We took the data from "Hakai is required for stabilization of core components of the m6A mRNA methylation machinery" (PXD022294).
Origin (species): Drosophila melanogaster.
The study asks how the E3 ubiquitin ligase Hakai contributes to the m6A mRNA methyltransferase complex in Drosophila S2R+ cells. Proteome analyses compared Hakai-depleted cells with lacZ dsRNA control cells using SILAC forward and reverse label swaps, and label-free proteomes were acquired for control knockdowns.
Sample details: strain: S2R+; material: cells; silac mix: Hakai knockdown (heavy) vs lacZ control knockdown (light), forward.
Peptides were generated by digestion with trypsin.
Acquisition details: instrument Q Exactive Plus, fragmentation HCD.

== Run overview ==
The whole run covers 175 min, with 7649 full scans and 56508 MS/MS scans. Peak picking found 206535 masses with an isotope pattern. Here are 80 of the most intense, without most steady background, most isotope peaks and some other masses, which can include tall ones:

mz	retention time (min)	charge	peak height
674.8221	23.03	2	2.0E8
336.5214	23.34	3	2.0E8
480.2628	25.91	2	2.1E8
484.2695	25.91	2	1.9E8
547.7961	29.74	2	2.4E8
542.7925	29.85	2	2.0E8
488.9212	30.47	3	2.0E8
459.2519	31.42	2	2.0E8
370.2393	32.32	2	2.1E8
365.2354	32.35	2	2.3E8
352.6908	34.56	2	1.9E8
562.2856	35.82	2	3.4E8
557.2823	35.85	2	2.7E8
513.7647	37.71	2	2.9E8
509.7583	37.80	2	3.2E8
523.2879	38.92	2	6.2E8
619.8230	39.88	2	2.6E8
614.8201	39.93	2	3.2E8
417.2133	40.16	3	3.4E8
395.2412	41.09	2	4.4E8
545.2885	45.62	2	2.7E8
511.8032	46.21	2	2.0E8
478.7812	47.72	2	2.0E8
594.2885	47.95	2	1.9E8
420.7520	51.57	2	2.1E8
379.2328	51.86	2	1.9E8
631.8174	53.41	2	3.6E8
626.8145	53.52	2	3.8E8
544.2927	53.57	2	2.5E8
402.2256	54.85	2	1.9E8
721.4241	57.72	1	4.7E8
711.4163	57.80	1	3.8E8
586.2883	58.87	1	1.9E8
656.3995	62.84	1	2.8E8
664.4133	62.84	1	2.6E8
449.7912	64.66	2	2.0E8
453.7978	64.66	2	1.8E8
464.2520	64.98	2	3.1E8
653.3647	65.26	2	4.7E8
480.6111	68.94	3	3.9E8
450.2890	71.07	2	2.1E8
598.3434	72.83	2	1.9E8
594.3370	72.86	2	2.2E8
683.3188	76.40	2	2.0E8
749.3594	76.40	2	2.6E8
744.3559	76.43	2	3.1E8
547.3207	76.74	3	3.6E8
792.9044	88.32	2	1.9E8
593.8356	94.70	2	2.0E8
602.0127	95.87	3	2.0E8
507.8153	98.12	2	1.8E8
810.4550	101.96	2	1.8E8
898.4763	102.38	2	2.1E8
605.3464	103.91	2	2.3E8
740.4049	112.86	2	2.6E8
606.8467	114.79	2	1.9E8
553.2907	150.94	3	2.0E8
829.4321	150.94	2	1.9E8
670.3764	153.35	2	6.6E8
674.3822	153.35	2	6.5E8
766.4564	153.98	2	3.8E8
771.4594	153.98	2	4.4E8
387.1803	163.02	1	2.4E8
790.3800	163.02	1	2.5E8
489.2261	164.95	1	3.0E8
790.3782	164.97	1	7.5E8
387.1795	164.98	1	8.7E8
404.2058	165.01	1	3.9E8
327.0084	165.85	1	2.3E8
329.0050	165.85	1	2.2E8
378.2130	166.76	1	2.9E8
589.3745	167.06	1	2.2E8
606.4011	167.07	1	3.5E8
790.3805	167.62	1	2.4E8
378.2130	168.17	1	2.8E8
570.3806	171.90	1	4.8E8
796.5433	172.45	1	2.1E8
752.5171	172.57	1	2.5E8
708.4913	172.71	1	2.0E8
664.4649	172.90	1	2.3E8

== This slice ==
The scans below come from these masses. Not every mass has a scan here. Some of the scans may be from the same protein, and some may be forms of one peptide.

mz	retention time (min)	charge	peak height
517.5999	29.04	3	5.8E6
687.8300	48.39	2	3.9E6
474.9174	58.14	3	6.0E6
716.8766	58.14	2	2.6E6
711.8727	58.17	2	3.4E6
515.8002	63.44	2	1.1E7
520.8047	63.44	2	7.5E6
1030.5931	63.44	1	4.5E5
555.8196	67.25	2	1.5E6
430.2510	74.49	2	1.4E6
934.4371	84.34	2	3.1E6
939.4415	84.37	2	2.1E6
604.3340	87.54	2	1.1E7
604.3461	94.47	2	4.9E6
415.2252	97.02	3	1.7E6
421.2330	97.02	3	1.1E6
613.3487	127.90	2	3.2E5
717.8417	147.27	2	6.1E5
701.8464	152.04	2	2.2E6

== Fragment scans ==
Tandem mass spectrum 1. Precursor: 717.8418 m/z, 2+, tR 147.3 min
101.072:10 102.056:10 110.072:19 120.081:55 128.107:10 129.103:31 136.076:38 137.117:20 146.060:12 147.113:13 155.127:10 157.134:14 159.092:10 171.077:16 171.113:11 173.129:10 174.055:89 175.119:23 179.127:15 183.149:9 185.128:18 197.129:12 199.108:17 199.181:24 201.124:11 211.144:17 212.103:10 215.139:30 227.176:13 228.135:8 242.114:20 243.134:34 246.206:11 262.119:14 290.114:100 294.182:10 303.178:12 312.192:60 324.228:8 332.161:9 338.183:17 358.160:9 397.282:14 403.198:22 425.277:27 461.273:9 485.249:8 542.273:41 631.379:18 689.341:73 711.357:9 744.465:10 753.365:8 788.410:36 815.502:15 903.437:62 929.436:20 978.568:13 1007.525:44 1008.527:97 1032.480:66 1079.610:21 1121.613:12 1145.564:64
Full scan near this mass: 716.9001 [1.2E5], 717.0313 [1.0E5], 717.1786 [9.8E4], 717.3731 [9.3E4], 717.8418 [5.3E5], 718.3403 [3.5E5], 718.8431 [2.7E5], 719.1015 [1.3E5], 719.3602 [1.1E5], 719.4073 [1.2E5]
Call: AW[Dioxidation]LEDVFGFYR
ID confidence: probable, 90%
Explained peaks: 175.12 y1 | 338.18 y2 | 485.25 y3 | 542.27 y4 | 689.34 y5 | 788.41 y6 | 903.44 y7 | 1032.48 y8 | 1145.56 y9 | 290.11 b2 | 403.20 b3 | 262.12 a2 | 358.16 int(LED) | 102.06 imm(E) | 120.08 imm(F) | 136.08 imm(Y) | 159.09 imm(W)

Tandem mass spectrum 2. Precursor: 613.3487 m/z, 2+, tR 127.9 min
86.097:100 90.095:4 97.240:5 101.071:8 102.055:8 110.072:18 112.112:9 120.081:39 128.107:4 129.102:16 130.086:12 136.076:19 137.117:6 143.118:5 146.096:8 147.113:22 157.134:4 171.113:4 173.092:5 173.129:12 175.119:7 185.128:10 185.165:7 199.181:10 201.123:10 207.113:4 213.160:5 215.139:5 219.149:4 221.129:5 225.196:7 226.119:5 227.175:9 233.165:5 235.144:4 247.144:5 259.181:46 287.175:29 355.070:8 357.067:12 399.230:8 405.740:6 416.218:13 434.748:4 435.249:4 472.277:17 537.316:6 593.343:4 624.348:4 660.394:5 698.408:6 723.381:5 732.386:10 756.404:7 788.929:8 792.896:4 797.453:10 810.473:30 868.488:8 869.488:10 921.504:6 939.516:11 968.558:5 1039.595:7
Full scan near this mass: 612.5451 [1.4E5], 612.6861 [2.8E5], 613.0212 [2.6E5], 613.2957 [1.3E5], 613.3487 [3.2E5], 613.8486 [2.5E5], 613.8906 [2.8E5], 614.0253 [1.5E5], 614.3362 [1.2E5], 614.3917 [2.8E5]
Call: [Delta:H(2)C(2)]-LFEPQLPVEK
ID confidence: outside chance, 35%
Explained peaks: 147.11 y1 | 472.28 y4 | 810.47 y7 | 405.74 y7²⁺ | 939.52 y8 | 287.18 b2 | 416.22 b3 | 129.10 y1-H2O | 130.09 y1-NH3 | 921.50 y8-H2O | 112.11 a1 | 259.18 a2 | 226.12 int(PQ) | 86.10 imm(L/I) | 101.07 imm(Q) | 102.06 imm(E) | 120.08 imm(F)

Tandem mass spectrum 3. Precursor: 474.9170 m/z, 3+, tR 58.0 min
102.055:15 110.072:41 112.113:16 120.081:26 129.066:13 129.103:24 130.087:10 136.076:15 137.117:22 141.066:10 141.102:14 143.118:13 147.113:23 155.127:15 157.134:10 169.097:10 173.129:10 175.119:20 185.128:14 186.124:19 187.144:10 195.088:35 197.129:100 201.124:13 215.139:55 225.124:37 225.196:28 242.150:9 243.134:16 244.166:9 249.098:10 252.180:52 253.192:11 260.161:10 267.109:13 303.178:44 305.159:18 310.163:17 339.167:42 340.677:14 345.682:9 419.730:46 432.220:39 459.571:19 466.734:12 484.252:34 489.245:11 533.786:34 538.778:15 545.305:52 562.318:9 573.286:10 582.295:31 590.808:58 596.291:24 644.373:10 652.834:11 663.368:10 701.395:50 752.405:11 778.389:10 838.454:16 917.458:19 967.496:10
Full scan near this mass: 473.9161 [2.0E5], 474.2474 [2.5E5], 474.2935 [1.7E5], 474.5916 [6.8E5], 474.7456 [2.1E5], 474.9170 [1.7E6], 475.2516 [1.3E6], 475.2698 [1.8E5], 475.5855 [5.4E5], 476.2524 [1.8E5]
Call: ELNVEHGVLEQR
ID confidence: secure, 99%
Explained peaks: 175.12 y1 | 303.18 y2 | 432.22 y3 | 545.31 y4 | 644.37 y5 | 701.40 y6 | 838.45 y7 | 419.73 y7²⁺ | 967.50 y8 | 484.25 y8²⁺ | 533.79 y9²⁺ | 590.81 y10²⁺ | 243.13 b2 | 582.30 y10-NH3²⁺ | 225.12 b2-H2O | 339.17 b3-H2O | 102.06 a1 | 215.14 a2 | 195.09 int(HG) | 249.10 int(EH-H2O) | 267.11 int(EH) | 110.07 imm(H)

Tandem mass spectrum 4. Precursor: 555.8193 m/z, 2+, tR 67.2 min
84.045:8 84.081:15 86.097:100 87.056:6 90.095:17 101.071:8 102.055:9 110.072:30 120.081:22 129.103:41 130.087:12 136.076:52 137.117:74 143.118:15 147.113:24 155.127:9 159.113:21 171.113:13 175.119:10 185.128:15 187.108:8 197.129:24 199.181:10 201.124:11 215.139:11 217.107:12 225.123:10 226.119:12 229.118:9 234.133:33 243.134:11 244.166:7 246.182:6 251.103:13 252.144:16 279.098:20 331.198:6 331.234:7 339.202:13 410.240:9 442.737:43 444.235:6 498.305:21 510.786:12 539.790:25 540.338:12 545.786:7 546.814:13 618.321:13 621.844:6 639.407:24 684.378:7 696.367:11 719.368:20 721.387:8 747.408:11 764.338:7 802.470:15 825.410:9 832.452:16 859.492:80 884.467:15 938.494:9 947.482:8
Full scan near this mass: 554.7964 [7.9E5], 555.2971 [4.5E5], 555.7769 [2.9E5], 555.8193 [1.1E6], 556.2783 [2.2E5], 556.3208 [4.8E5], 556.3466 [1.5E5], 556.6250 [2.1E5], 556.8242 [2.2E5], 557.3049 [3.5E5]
Call: DK[Label:13C(6)15N(2)]GYVELLR[Label:13C(6)15N(4)]
ID confidence: secure, 99%
Explained peaks: 185.13 y1 | 540.34 y4 | 639.41 y5 | 802.47 y6 | 859.49 y7 | 498.31 y8²⁺ | 252.14 b2 | 234.13 b2-H2O | 546.81 p-H2O²⁺ | 84.05 imm(E-H2O) | 86.10 imm(L/I) | 102.06 imm(E) | 136.08 imm(Y)

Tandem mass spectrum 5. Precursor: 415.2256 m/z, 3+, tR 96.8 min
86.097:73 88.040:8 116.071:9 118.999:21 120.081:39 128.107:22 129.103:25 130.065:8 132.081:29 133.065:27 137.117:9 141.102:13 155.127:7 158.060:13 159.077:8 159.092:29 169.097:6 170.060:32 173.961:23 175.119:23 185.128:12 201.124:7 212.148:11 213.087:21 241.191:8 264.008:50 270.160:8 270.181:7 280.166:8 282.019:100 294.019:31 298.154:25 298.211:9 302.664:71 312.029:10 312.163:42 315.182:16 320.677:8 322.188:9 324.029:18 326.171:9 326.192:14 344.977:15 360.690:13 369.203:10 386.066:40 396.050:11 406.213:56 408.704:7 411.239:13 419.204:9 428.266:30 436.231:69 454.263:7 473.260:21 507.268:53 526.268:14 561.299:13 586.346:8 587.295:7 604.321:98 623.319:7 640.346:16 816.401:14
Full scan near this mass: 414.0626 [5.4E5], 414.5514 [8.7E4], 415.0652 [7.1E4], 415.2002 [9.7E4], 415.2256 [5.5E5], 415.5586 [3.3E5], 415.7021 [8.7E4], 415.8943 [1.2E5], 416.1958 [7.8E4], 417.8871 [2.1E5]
Call: WKIPDPANFR
ID confidence: secure, 99%
Explained peaks: 175.12 y1 | 322.19 y2 | 436.23 y3 | 507.27 y4 | 604.32 y5 | 302.66 y5²⁺ | 816.40 y7 | 408.70 y7²⁺ | 315.18 b2 | 428.27 b3 | 640.35 b5 | 320.68 b5²⁺ | 369.20 b6²⁺ | 419.20 y3-NH3 | 587.30 y5-NH3 | 298.15 b2-NH3 | 411.24 b3-NH3 | 623.32 b5-NH3 | 312.16 b5-NH3²⁺ | 360.69 b6-NH3²⁺ | 526.27 b9-H2O²⁺ | 141.10 int(PA-CO) | 169.10 int(PA) | 213.09 int(PD) | 326.17 int(IPD) | 454.26 int(KIPD) | 86.10 imm(L/I) | 88.04 imm(D) | 120.08 imm(F) | 159.09 imm(W)

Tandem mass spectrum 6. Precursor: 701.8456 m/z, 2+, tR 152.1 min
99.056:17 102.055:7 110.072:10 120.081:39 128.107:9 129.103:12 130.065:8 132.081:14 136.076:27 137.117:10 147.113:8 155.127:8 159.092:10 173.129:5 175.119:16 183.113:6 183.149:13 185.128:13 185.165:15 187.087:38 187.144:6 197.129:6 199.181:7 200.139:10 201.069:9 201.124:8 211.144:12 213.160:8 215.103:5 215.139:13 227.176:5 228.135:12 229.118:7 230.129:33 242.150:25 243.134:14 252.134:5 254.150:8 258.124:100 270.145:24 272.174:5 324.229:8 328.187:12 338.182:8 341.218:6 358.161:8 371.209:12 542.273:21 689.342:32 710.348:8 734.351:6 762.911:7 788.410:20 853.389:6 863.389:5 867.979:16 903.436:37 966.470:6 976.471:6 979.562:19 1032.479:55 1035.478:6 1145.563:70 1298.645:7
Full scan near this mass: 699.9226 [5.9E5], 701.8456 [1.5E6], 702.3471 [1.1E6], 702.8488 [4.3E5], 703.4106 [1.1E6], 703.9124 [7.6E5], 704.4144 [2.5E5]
Against scan 1, the neutral mass is about 31.99 Da lighter. Recurring here: that scan's y1, y2, y4, y5, y6, y7, y8 and y9. Shifted by that mass: that scan's b2 to 258.12, b3 to 371.21.
Call: AWLEDVFGFYR
ID confidence: secure, 99%
Explained peaks: 175.12 y1 | 338.18 y2 | 542.27 y4 | 689.34 y5 | 788.41 y6 | 903.44 y7 | 1032.48 y8 | 1145.56 y9 | 258.12 b2 | 371.21 b3 | 230.13 a2 | 215.10 int(DV) | 215.14 int(LE-CO) | 243.13 int(LE) | 358.16 int(LED) | 102.06 imm(E) | 120.08 imm(F) | 136.08 imm(Y) | 159.09 imm(W)

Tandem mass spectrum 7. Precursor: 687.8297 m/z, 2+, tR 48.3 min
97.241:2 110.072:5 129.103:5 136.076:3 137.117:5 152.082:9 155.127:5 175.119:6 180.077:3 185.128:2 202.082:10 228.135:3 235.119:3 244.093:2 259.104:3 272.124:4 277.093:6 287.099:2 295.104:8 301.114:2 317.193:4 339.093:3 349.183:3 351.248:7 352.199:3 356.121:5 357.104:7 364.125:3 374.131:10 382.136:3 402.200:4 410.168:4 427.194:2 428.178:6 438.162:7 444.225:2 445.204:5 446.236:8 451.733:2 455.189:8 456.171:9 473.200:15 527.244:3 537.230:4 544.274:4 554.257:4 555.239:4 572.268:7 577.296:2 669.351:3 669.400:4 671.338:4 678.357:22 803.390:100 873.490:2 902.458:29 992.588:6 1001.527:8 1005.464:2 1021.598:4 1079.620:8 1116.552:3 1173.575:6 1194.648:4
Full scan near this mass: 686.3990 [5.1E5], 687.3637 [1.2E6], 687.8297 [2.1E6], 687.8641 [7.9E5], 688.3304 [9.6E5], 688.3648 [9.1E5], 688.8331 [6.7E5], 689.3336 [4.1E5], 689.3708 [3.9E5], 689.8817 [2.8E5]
Call: SNGDVVPEEVSSR
ID confidence: secure, 99%
Explained peaks: 175.12 y1 | 349.18 y3 | 577.30 y5 | 803.39 y7 | 402.20 y7²⁺ | 902.46 y8 | 451.73 y8²⁺ | 1001.53 y9 | 1116.55 y10 | 1173.58 y11 | 202.08 b2 | 259.10 b3 | 374.13 b4 | 473.20 b5 | 572.27 b6 | 356.12 b4-H2O | 357.10 b4-NH3 | 455.19 b5-H2O | 456.17 b5-NH3 | 554.26 b6-H2O | 555.24 b6-NH3 | 445.20 a5 | 544.27 a6 | 272.12 int(GDV) | 287.10 int(NGD)

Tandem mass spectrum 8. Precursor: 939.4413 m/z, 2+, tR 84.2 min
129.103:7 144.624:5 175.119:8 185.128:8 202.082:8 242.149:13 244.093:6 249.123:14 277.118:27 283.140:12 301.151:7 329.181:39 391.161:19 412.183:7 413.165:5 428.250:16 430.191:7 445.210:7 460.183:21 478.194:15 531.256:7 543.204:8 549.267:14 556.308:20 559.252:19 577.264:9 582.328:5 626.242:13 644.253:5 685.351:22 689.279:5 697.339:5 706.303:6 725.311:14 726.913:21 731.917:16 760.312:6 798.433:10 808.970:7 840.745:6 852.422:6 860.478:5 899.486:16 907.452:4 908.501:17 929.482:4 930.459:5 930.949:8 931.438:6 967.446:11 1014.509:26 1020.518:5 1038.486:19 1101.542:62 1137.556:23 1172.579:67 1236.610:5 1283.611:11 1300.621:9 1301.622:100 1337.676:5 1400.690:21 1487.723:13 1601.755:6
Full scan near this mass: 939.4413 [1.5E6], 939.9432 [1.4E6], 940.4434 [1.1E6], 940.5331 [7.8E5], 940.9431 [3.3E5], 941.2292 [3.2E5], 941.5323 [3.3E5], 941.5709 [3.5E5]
Call: FENSVEASDTLEQVSGR[Label:13C(6)15N(4)]
ID confidence: secure, 99%
Explained peaks: 185.13 y1 | 242.15 y2 | 329.18 y3 | 428.25 y4 | 556.31 y5 | 685.35 y6 | 798.43 y7 | 899.49 y8 | 1014.51 y9 | 1101.54 y10 | 1172.58 y11 | 1301.62 y12 | 1400.69 y13 | 1487.72 y14 | 1601.76 y15 | 277.12 b2 | 391.16 b3 | 478.19 b4 | 577.26 b5 | 706.30 b6 | 1283.61 y12-H2O | 460.18 b4-H2O | 559.25 b5-H2O | 689.28 b6-NH3 | 760.31 b7-NH3 | 249.12 a2 | 549.27 a5 | 202.08 int(NS) | 244.09 int(EN) | 283.14 int(NSV-H2O) | 301.15 int(NSV) | 430.19 int(ENSV)

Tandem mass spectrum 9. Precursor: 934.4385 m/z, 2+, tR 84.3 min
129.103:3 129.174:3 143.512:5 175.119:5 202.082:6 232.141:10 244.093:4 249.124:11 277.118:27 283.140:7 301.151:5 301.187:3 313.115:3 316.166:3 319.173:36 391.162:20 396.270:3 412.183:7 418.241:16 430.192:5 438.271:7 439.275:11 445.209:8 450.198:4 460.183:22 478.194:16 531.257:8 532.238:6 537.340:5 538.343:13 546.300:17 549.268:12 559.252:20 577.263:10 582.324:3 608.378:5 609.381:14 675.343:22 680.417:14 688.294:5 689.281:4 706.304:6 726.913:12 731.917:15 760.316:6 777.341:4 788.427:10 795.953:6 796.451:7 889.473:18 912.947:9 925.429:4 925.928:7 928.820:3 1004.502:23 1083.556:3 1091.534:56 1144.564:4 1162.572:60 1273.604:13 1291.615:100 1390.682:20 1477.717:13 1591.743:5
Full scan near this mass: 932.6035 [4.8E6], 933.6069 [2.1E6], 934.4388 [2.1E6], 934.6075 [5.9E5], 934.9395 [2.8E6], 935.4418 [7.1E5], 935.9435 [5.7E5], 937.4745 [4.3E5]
Compared with scan 8, this peptide measures about 10.01 Da lighter. Recurring here: scan 8's b2, b3, b4, b5 and b6. Shifted by that mass: scan 8's y1 to 175.12, y2 to 232.14, y3 to 319.17, y4 to 418.24, y5 to 546.30.
Call: FENSVEASDTLEQVSGR
ID confidence: secure, 99%
Explained peaks: 175.12 y1 | 232.14 y2 | 319.17 y3 | 418.24 y4 | 546.30 y5 | 675.34 y6 | 788.43 y7 | 889.47 y8 | 1004.50 y9 | 1091.53 y10 | 1162.57 y11 | 1291.62 y12 | 1390.68 y13 | 1477.72 y14 | 1591.74 y15 | 277.12 b2 | 391.16 b3 | 478.19 b4 | 577.26 b5 | 706.30 b6 | 777.34 b7 | 1144.56 y11-H2O | 1273.60 y12-H2O | 460.18 b4-H2O | 559.25 b5-H2O | 688.29 b6-H2O | 689.28 b6-NH3 | 760.32 b7-NH3 | 249.12 a2 | 450.20 a4 | 549.27 a5 | 925.43 p-H2O²⁺ | 925.93 p-NH3²⁺ | 202.08 int(NS) | 244.09 int(EN) | 283.14 int(NSV-H2O) | 301.15 int(NSV) | 430.19 int(ENSV)

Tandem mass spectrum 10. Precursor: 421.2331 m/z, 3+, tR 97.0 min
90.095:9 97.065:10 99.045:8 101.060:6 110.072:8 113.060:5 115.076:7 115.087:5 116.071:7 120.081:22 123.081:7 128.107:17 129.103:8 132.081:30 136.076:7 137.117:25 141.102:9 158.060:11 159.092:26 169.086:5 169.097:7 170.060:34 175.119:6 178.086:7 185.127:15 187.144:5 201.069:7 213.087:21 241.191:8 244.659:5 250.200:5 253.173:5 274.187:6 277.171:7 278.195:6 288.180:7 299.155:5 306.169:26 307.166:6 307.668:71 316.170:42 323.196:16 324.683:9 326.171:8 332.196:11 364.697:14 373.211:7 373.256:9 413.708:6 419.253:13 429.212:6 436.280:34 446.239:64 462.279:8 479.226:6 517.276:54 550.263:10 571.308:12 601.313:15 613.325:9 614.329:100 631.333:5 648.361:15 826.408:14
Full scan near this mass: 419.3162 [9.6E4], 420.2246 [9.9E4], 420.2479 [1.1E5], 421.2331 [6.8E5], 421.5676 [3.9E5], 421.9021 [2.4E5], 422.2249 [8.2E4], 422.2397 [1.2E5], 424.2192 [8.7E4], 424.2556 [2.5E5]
Call: WK[Label:13C(6)15N(2)]IPDPANFR[Label:13C(6)15N(4)]
ID confidence: secure, 99%
Explained peaks: 185.13 y1 | 332.20 y2 | 446.24 y3 | 517.28 y4 | 614.33 y5 | 307.67 y5²⁺ | 826.41 y7 | 413.71 y7²⁺ | 323.20 b2 | 436.28 b3 | 648.36 b5 | 324.68 b5²⁺ | 373.21 b6²⁺ | 429.21 y3-NH3 | 299.16 y5-NH3²⁺ | 306.17 b2-NH3 | 419.25 b3-NH3 | 631.33 b5-NH3 | 316.17 b5-NH3²⁺ | 364.70 b6-NH3²⁺ | 141.10 int(PA-CO) | 169.10 int(PA) | 213.09 int(PD) | 250.20 int(K[Label:13C(6)15N(2)]I) | 326.17 int(IPD) | 462.28 int(K[Label:13C(6)15N(2)]IPD) | 120.08 imm(F) | 159.09 imm(W)

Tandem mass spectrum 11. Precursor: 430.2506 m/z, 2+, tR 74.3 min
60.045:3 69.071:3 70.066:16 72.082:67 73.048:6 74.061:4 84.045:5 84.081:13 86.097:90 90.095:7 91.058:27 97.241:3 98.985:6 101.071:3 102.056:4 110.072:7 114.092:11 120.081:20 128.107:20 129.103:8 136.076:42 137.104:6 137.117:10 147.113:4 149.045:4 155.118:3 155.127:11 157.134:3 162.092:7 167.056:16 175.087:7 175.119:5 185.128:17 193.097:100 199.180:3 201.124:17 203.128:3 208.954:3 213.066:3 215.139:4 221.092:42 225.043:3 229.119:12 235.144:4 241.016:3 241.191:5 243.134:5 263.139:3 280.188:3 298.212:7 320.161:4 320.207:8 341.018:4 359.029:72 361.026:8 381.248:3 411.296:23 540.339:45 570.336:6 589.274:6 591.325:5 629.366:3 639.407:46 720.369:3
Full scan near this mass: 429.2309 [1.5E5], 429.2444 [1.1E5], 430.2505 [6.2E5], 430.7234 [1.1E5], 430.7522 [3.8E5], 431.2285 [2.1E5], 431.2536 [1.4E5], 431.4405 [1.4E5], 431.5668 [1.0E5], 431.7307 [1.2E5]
Relative to scan 4, the neutral mass is about 251.14 Da lighter. Recurring here: that scan's y1, y4 and y5.
Call: GYVELLR[Label:13C(6)15N(4)]
ID confidence: secure, 98%
Explained peaks: 185.13 y1 | 298.21 y2 | 411.30 y3 | 540.34 y4 | 639.41 y5 | 320.21 y5²⁺ | 221.09 b2 | 320.16 b3 | 193.10 a2 | 201.12 int(VE-CO) | 215.14 int(EL-CO) | 229.12 int(VE) | 235.14 int(YV-CO) | 243.13 int(EL) | 263.14 int(YV) | 72.08 imm(V) | 84.05 imm(E-H2O) | 86.10 imm(L/I) | 102.06 imm(E) | 136.08 imm(Y)

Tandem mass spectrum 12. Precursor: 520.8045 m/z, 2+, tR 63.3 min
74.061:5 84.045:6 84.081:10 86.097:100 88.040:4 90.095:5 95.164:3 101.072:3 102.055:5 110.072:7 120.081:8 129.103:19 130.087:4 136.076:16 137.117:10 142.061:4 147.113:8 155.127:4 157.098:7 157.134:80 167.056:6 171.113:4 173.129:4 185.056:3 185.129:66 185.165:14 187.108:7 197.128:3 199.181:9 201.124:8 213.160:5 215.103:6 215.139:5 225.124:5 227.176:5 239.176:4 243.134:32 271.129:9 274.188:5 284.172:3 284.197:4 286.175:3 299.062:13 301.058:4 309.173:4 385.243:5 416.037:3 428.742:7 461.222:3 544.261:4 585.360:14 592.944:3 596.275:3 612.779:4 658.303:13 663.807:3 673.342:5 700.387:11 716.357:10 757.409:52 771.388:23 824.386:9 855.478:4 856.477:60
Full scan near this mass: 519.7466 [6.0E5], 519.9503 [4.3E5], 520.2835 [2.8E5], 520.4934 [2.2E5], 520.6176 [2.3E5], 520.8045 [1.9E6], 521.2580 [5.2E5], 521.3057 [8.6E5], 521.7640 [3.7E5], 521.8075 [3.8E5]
Call: AIVGDSLVTR[Label:13C(6)15N(4)]
ID confidence: secure, 99%
Explained peaks: 286.18 y2 | 385.24 y3 | 585.36 y5 | 700.39 y6 | 757.41 y7 | 428.74 y8²⁺ | 185.13 b2 | 284.20 b3 | 856.48 b9 | 157.13 a2 | 129.10 int(VG-CO) | 157.10 int(VG) | 173.13 int(SL-CO) | 185.17 int(IV-CO) | 201.12 int(SL) | 213.16 int(IV) | 74.06 imm(T) | 86.10 imm(L/I) | 88.04 imm(D)

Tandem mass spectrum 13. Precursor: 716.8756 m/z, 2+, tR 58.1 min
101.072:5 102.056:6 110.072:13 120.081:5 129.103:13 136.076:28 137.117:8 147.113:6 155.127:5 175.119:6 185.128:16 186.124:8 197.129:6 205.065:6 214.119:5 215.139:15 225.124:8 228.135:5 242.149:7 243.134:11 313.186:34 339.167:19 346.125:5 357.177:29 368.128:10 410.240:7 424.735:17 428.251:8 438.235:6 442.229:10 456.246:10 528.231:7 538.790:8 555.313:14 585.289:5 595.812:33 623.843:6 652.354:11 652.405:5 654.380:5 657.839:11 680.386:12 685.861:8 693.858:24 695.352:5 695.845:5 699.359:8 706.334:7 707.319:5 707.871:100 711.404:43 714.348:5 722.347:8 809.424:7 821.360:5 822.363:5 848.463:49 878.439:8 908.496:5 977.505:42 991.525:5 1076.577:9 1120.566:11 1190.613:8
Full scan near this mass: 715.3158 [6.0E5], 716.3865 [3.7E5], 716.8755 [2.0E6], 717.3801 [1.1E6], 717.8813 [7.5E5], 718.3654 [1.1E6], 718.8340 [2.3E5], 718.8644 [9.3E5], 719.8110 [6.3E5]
Relative to scan 3, the neutral mass is about 10.01 Da heavier. Shared peaks include that scan's b2. Moved by the same mass: scan 3's y1 to 185.13, y2 to 313.19, y3 to 442.23, y4 to 555.31, y5 to 654.38.
Call: ELNVEHGVLEQR[Label:13C(6)15N(4)]
ID confidence: secure, 99%
Explained peaks: 185.13 y1 | 313.19 y2 | 442.23 y3 | 555.31 y4 | 654.38 y5 | 711.40 y6 | 848.46 y7 | 424.74 y7²⁺ | 977.51 y8 | 1076.58 y9 | 538.79 y9²⁺ | 1190.61 y10 | 595.81 y10²⁺ | 652.35 y11²⁺ | 243.13 b2 | 357.18 b3 | 456.25 b4 | 585.29 b5 | 722.35 b6 | 878.44 b8 | 991.53 b9 | 1120.57 b10 | 225.12 b2-H2O | 339.17 b3-H2O | 438.24 b4-H2O | 102.06 a1 | 215.14 a2 | 428.25 a4 | 707.87 p-H2O²⁺ | 186.12 int(NV-CO) | 214.12 int(NV) | 228.14 int(LN) | 101.07 imm(Q) | 110.07 imm(H)

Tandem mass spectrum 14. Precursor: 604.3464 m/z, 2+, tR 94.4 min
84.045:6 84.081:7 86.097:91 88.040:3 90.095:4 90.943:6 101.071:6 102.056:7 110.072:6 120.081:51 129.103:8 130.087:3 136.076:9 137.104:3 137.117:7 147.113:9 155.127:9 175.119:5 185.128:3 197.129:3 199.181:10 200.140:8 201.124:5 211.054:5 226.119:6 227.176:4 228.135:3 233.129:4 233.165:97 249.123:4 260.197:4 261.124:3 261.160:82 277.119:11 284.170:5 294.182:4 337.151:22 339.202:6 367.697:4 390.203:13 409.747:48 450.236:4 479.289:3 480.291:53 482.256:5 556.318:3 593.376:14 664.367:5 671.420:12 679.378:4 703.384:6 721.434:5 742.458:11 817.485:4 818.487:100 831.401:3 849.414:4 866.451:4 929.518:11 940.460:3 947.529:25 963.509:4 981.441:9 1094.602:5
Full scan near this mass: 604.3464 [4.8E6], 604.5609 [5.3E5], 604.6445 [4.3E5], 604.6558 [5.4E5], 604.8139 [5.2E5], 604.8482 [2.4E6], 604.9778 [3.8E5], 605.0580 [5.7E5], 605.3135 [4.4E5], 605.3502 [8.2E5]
Call: LFEPQLPVEK[Label:13C(6)15N(2)]
ID confidence: secure, 99%
Explained peaks: 155.13 y1 | 284.17 y2 | 480.29 y4 | 593.38 y5 | 721.43 y6 | 818.49 y7 | 409.75 y7²⁺ | 947.53 y8 | 1094.60 y9 | 261.16 b2 | 390.20 b3 | 137.12 y1-H2O | 929.52 y8-H2O | 233.17 a2 | 197.13 int(PV) | 226.12 int(PQ) | 249.12 int(FE-CO) | 277.12 int(FE) | 339.20 int(PQL) | 664.37 int(PQLPVE) | 84.05 imm(E-H2O) | 86.10 imm(L/I) | 101.07 imm(Q) | 102.06 imm(E) | 120.08 imm(F)

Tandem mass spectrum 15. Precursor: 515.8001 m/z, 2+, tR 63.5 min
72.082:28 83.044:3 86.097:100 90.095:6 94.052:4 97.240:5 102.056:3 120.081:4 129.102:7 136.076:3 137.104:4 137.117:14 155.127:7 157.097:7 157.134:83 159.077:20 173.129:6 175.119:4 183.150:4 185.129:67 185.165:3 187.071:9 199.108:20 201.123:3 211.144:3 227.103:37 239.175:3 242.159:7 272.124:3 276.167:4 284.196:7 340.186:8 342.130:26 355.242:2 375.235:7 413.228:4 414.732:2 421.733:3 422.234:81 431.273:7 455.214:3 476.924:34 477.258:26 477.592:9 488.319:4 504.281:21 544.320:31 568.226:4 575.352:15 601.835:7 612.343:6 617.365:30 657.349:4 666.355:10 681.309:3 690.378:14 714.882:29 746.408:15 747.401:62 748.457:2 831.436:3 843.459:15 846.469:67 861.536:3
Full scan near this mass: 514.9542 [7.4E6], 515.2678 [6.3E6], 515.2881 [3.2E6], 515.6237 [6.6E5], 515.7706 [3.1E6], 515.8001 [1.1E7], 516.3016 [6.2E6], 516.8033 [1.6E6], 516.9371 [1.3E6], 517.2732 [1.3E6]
Against scan 12, the neutral mass is about 10.01 Da lighter. Shared peaks include scan 12's b2 and b3. Shifted by that mass: that scan's y2 to 276.17, y3 to 375.24, y5 to 575.35, y6 to 690.38, y7 to 747.40.
Call: AIVGDSLVTR
ID confidence: secure, 99%
Explained peaks: 175.12 y1 | 276.17 y2 | 375.24 y3 | 488.32 y4 | 575.35 y5 | 690.38 y6 | 747.40 y7 | 846.47 y8 | 185.13 b2 | 284.20 b3 | 414.73 y8-H2O²⁺ | 157.13 a2 | 129.10 int(VG-CO) | 157.10 int(VG) | 173.13 int(SL-CO) | 201.12 int(SL) | 272.12 int(VGD) | 72.08 imm(V) | 86.10 imm(L/I)

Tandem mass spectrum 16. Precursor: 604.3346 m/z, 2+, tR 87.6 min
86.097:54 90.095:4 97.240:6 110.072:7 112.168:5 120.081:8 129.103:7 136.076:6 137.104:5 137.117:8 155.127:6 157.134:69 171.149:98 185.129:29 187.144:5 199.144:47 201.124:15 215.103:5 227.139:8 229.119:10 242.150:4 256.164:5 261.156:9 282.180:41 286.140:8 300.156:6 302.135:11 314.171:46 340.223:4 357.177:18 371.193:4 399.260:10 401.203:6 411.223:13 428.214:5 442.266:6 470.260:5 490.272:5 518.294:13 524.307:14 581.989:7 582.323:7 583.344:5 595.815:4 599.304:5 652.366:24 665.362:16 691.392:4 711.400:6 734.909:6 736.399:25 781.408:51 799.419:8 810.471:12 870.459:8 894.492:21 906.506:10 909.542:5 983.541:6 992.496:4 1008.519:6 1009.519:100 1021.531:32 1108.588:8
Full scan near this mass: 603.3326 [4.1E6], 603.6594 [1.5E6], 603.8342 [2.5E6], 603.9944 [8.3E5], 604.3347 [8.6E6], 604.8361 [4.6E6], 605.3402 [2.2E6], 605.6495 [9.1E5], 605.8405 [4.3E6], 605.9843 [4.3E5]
Call: AIDGLAFGTVNK with an M+2 precursor
ID confidence: secure, 99%
Explained peaks: 261.16 y2 | 518.29 y5 | 665.36 y6 | 736.40 y7 | 906.51 y9 | 1021.53 y10 | 185.13 b2 | 300.16 b3 | 357.18 b4 | 470.26 b5 | 129.10 y1-H2O | 157.13 a2 | 442.27 a5 | 242.15 int(GLA) | 286.14 int(IDG) | 86.10 imm(L/I) | 120.08 imm(F)

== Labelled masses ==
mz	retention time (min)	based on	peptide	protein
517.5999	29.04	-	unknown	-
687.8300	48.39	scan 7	SNGDVVPEEVSSR	Uncharacterized protein, isoform B (A0A0B4LET0)
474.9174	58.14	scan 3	ELNVEHGVLEQR	Uncharacterized protein, isoform B (A0A0B4LET0)
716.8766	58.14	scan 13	ELNVEHGVLEQR[Label:13C(6)15N(4)]	Uncharacterized protein, isoform B (A0A0B4LET0)
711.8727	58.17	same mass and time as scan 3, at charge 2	ELNVEHGVLEQR	Uncharacterized protein, isoform B (A0A0B4LET0)
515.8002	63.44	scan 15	AIVGDSLVTR	Uncharacterized protein, isoform B (A0A0B4LET0)
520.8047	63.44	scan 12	AIVGDSLVTR[Label:13C(6)15N(4)]	Uncharacterized protein, isoform B (A0A0B4LET0)
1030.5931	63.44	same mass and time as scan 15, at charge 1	AIVGDSLVTR	Uncharacterized protein, isoform B (A0A0B4LET0)
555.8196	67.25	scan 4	DK[Label:13C(6)15N(2)]GYVELLR[Label:13C(6)15N(4)]	Uncharacterized protein, isoform B (A0A0B4LET0)
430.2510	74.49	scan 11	GYVELLR[Label:13C(6)15N(4)]	Uncharacterized protein, isoform B (A0A0B4LET0)
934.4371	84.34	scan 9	FENSVEASDTLEQVSGR	Uncharacterized protein, isoform B (A0A0B4LET0)
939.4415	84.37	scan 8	FENSVEASDTLEQVSGR[Label:13C(6)15N(4)]	Uncharacterized protein, isoform B (A0A0B4LET0)
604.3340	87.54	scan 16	AIDGLAFGTVNK with an M+2 precursor	Uncharacterized protein, isoform B (A0A0B4LET0)
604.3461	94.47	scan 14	LFEPQLPVEK[Label:13C(6)15N(2)]	Uncharacterized protein, isoform B (A0A0B4LET0)
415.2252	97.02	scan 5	WKIPDPANFR	Uncharacterized protein, isoform B (A0A0B4LET0)
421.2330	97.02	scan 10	WK[Label:13C(6)15N(2)]IPDPANFR[Label:13C(6)15N(4)]	Uncharacterized protein, isoform B (A0A0B4LET0)
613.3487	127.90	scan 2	[Delta:H(2)C(2)]-LFEPQLPVEK (only a guess)	Uncharacterized protein, isoform B (A0A0B4LET0), if the peptide is right
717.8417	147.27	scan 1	AW[Dioxidation]LEDVFGFYR	Uncharacterized protein, isoform B (A0A0B4LET0)
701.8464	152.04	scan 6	AWLEDVFGFYR	Uncharacterized protein, isoform B (A0A0B4LET0)

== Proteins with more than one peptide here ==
- Scans 1, 3, 4, 5, 6, 7, 8, 9, 10, 11, 12, 13, 14, 15 and 16: 10 peptides of Uncharacterized protein, isoform B (Dmel\CG7737, A0A0B4LET0). These scans cover residues 135-147, 150-159, 205-221, 239-247, 254-265, 315-324, 327-338, 373-383 and 425-434 of its 543 residues. Scan 2 may belong here too.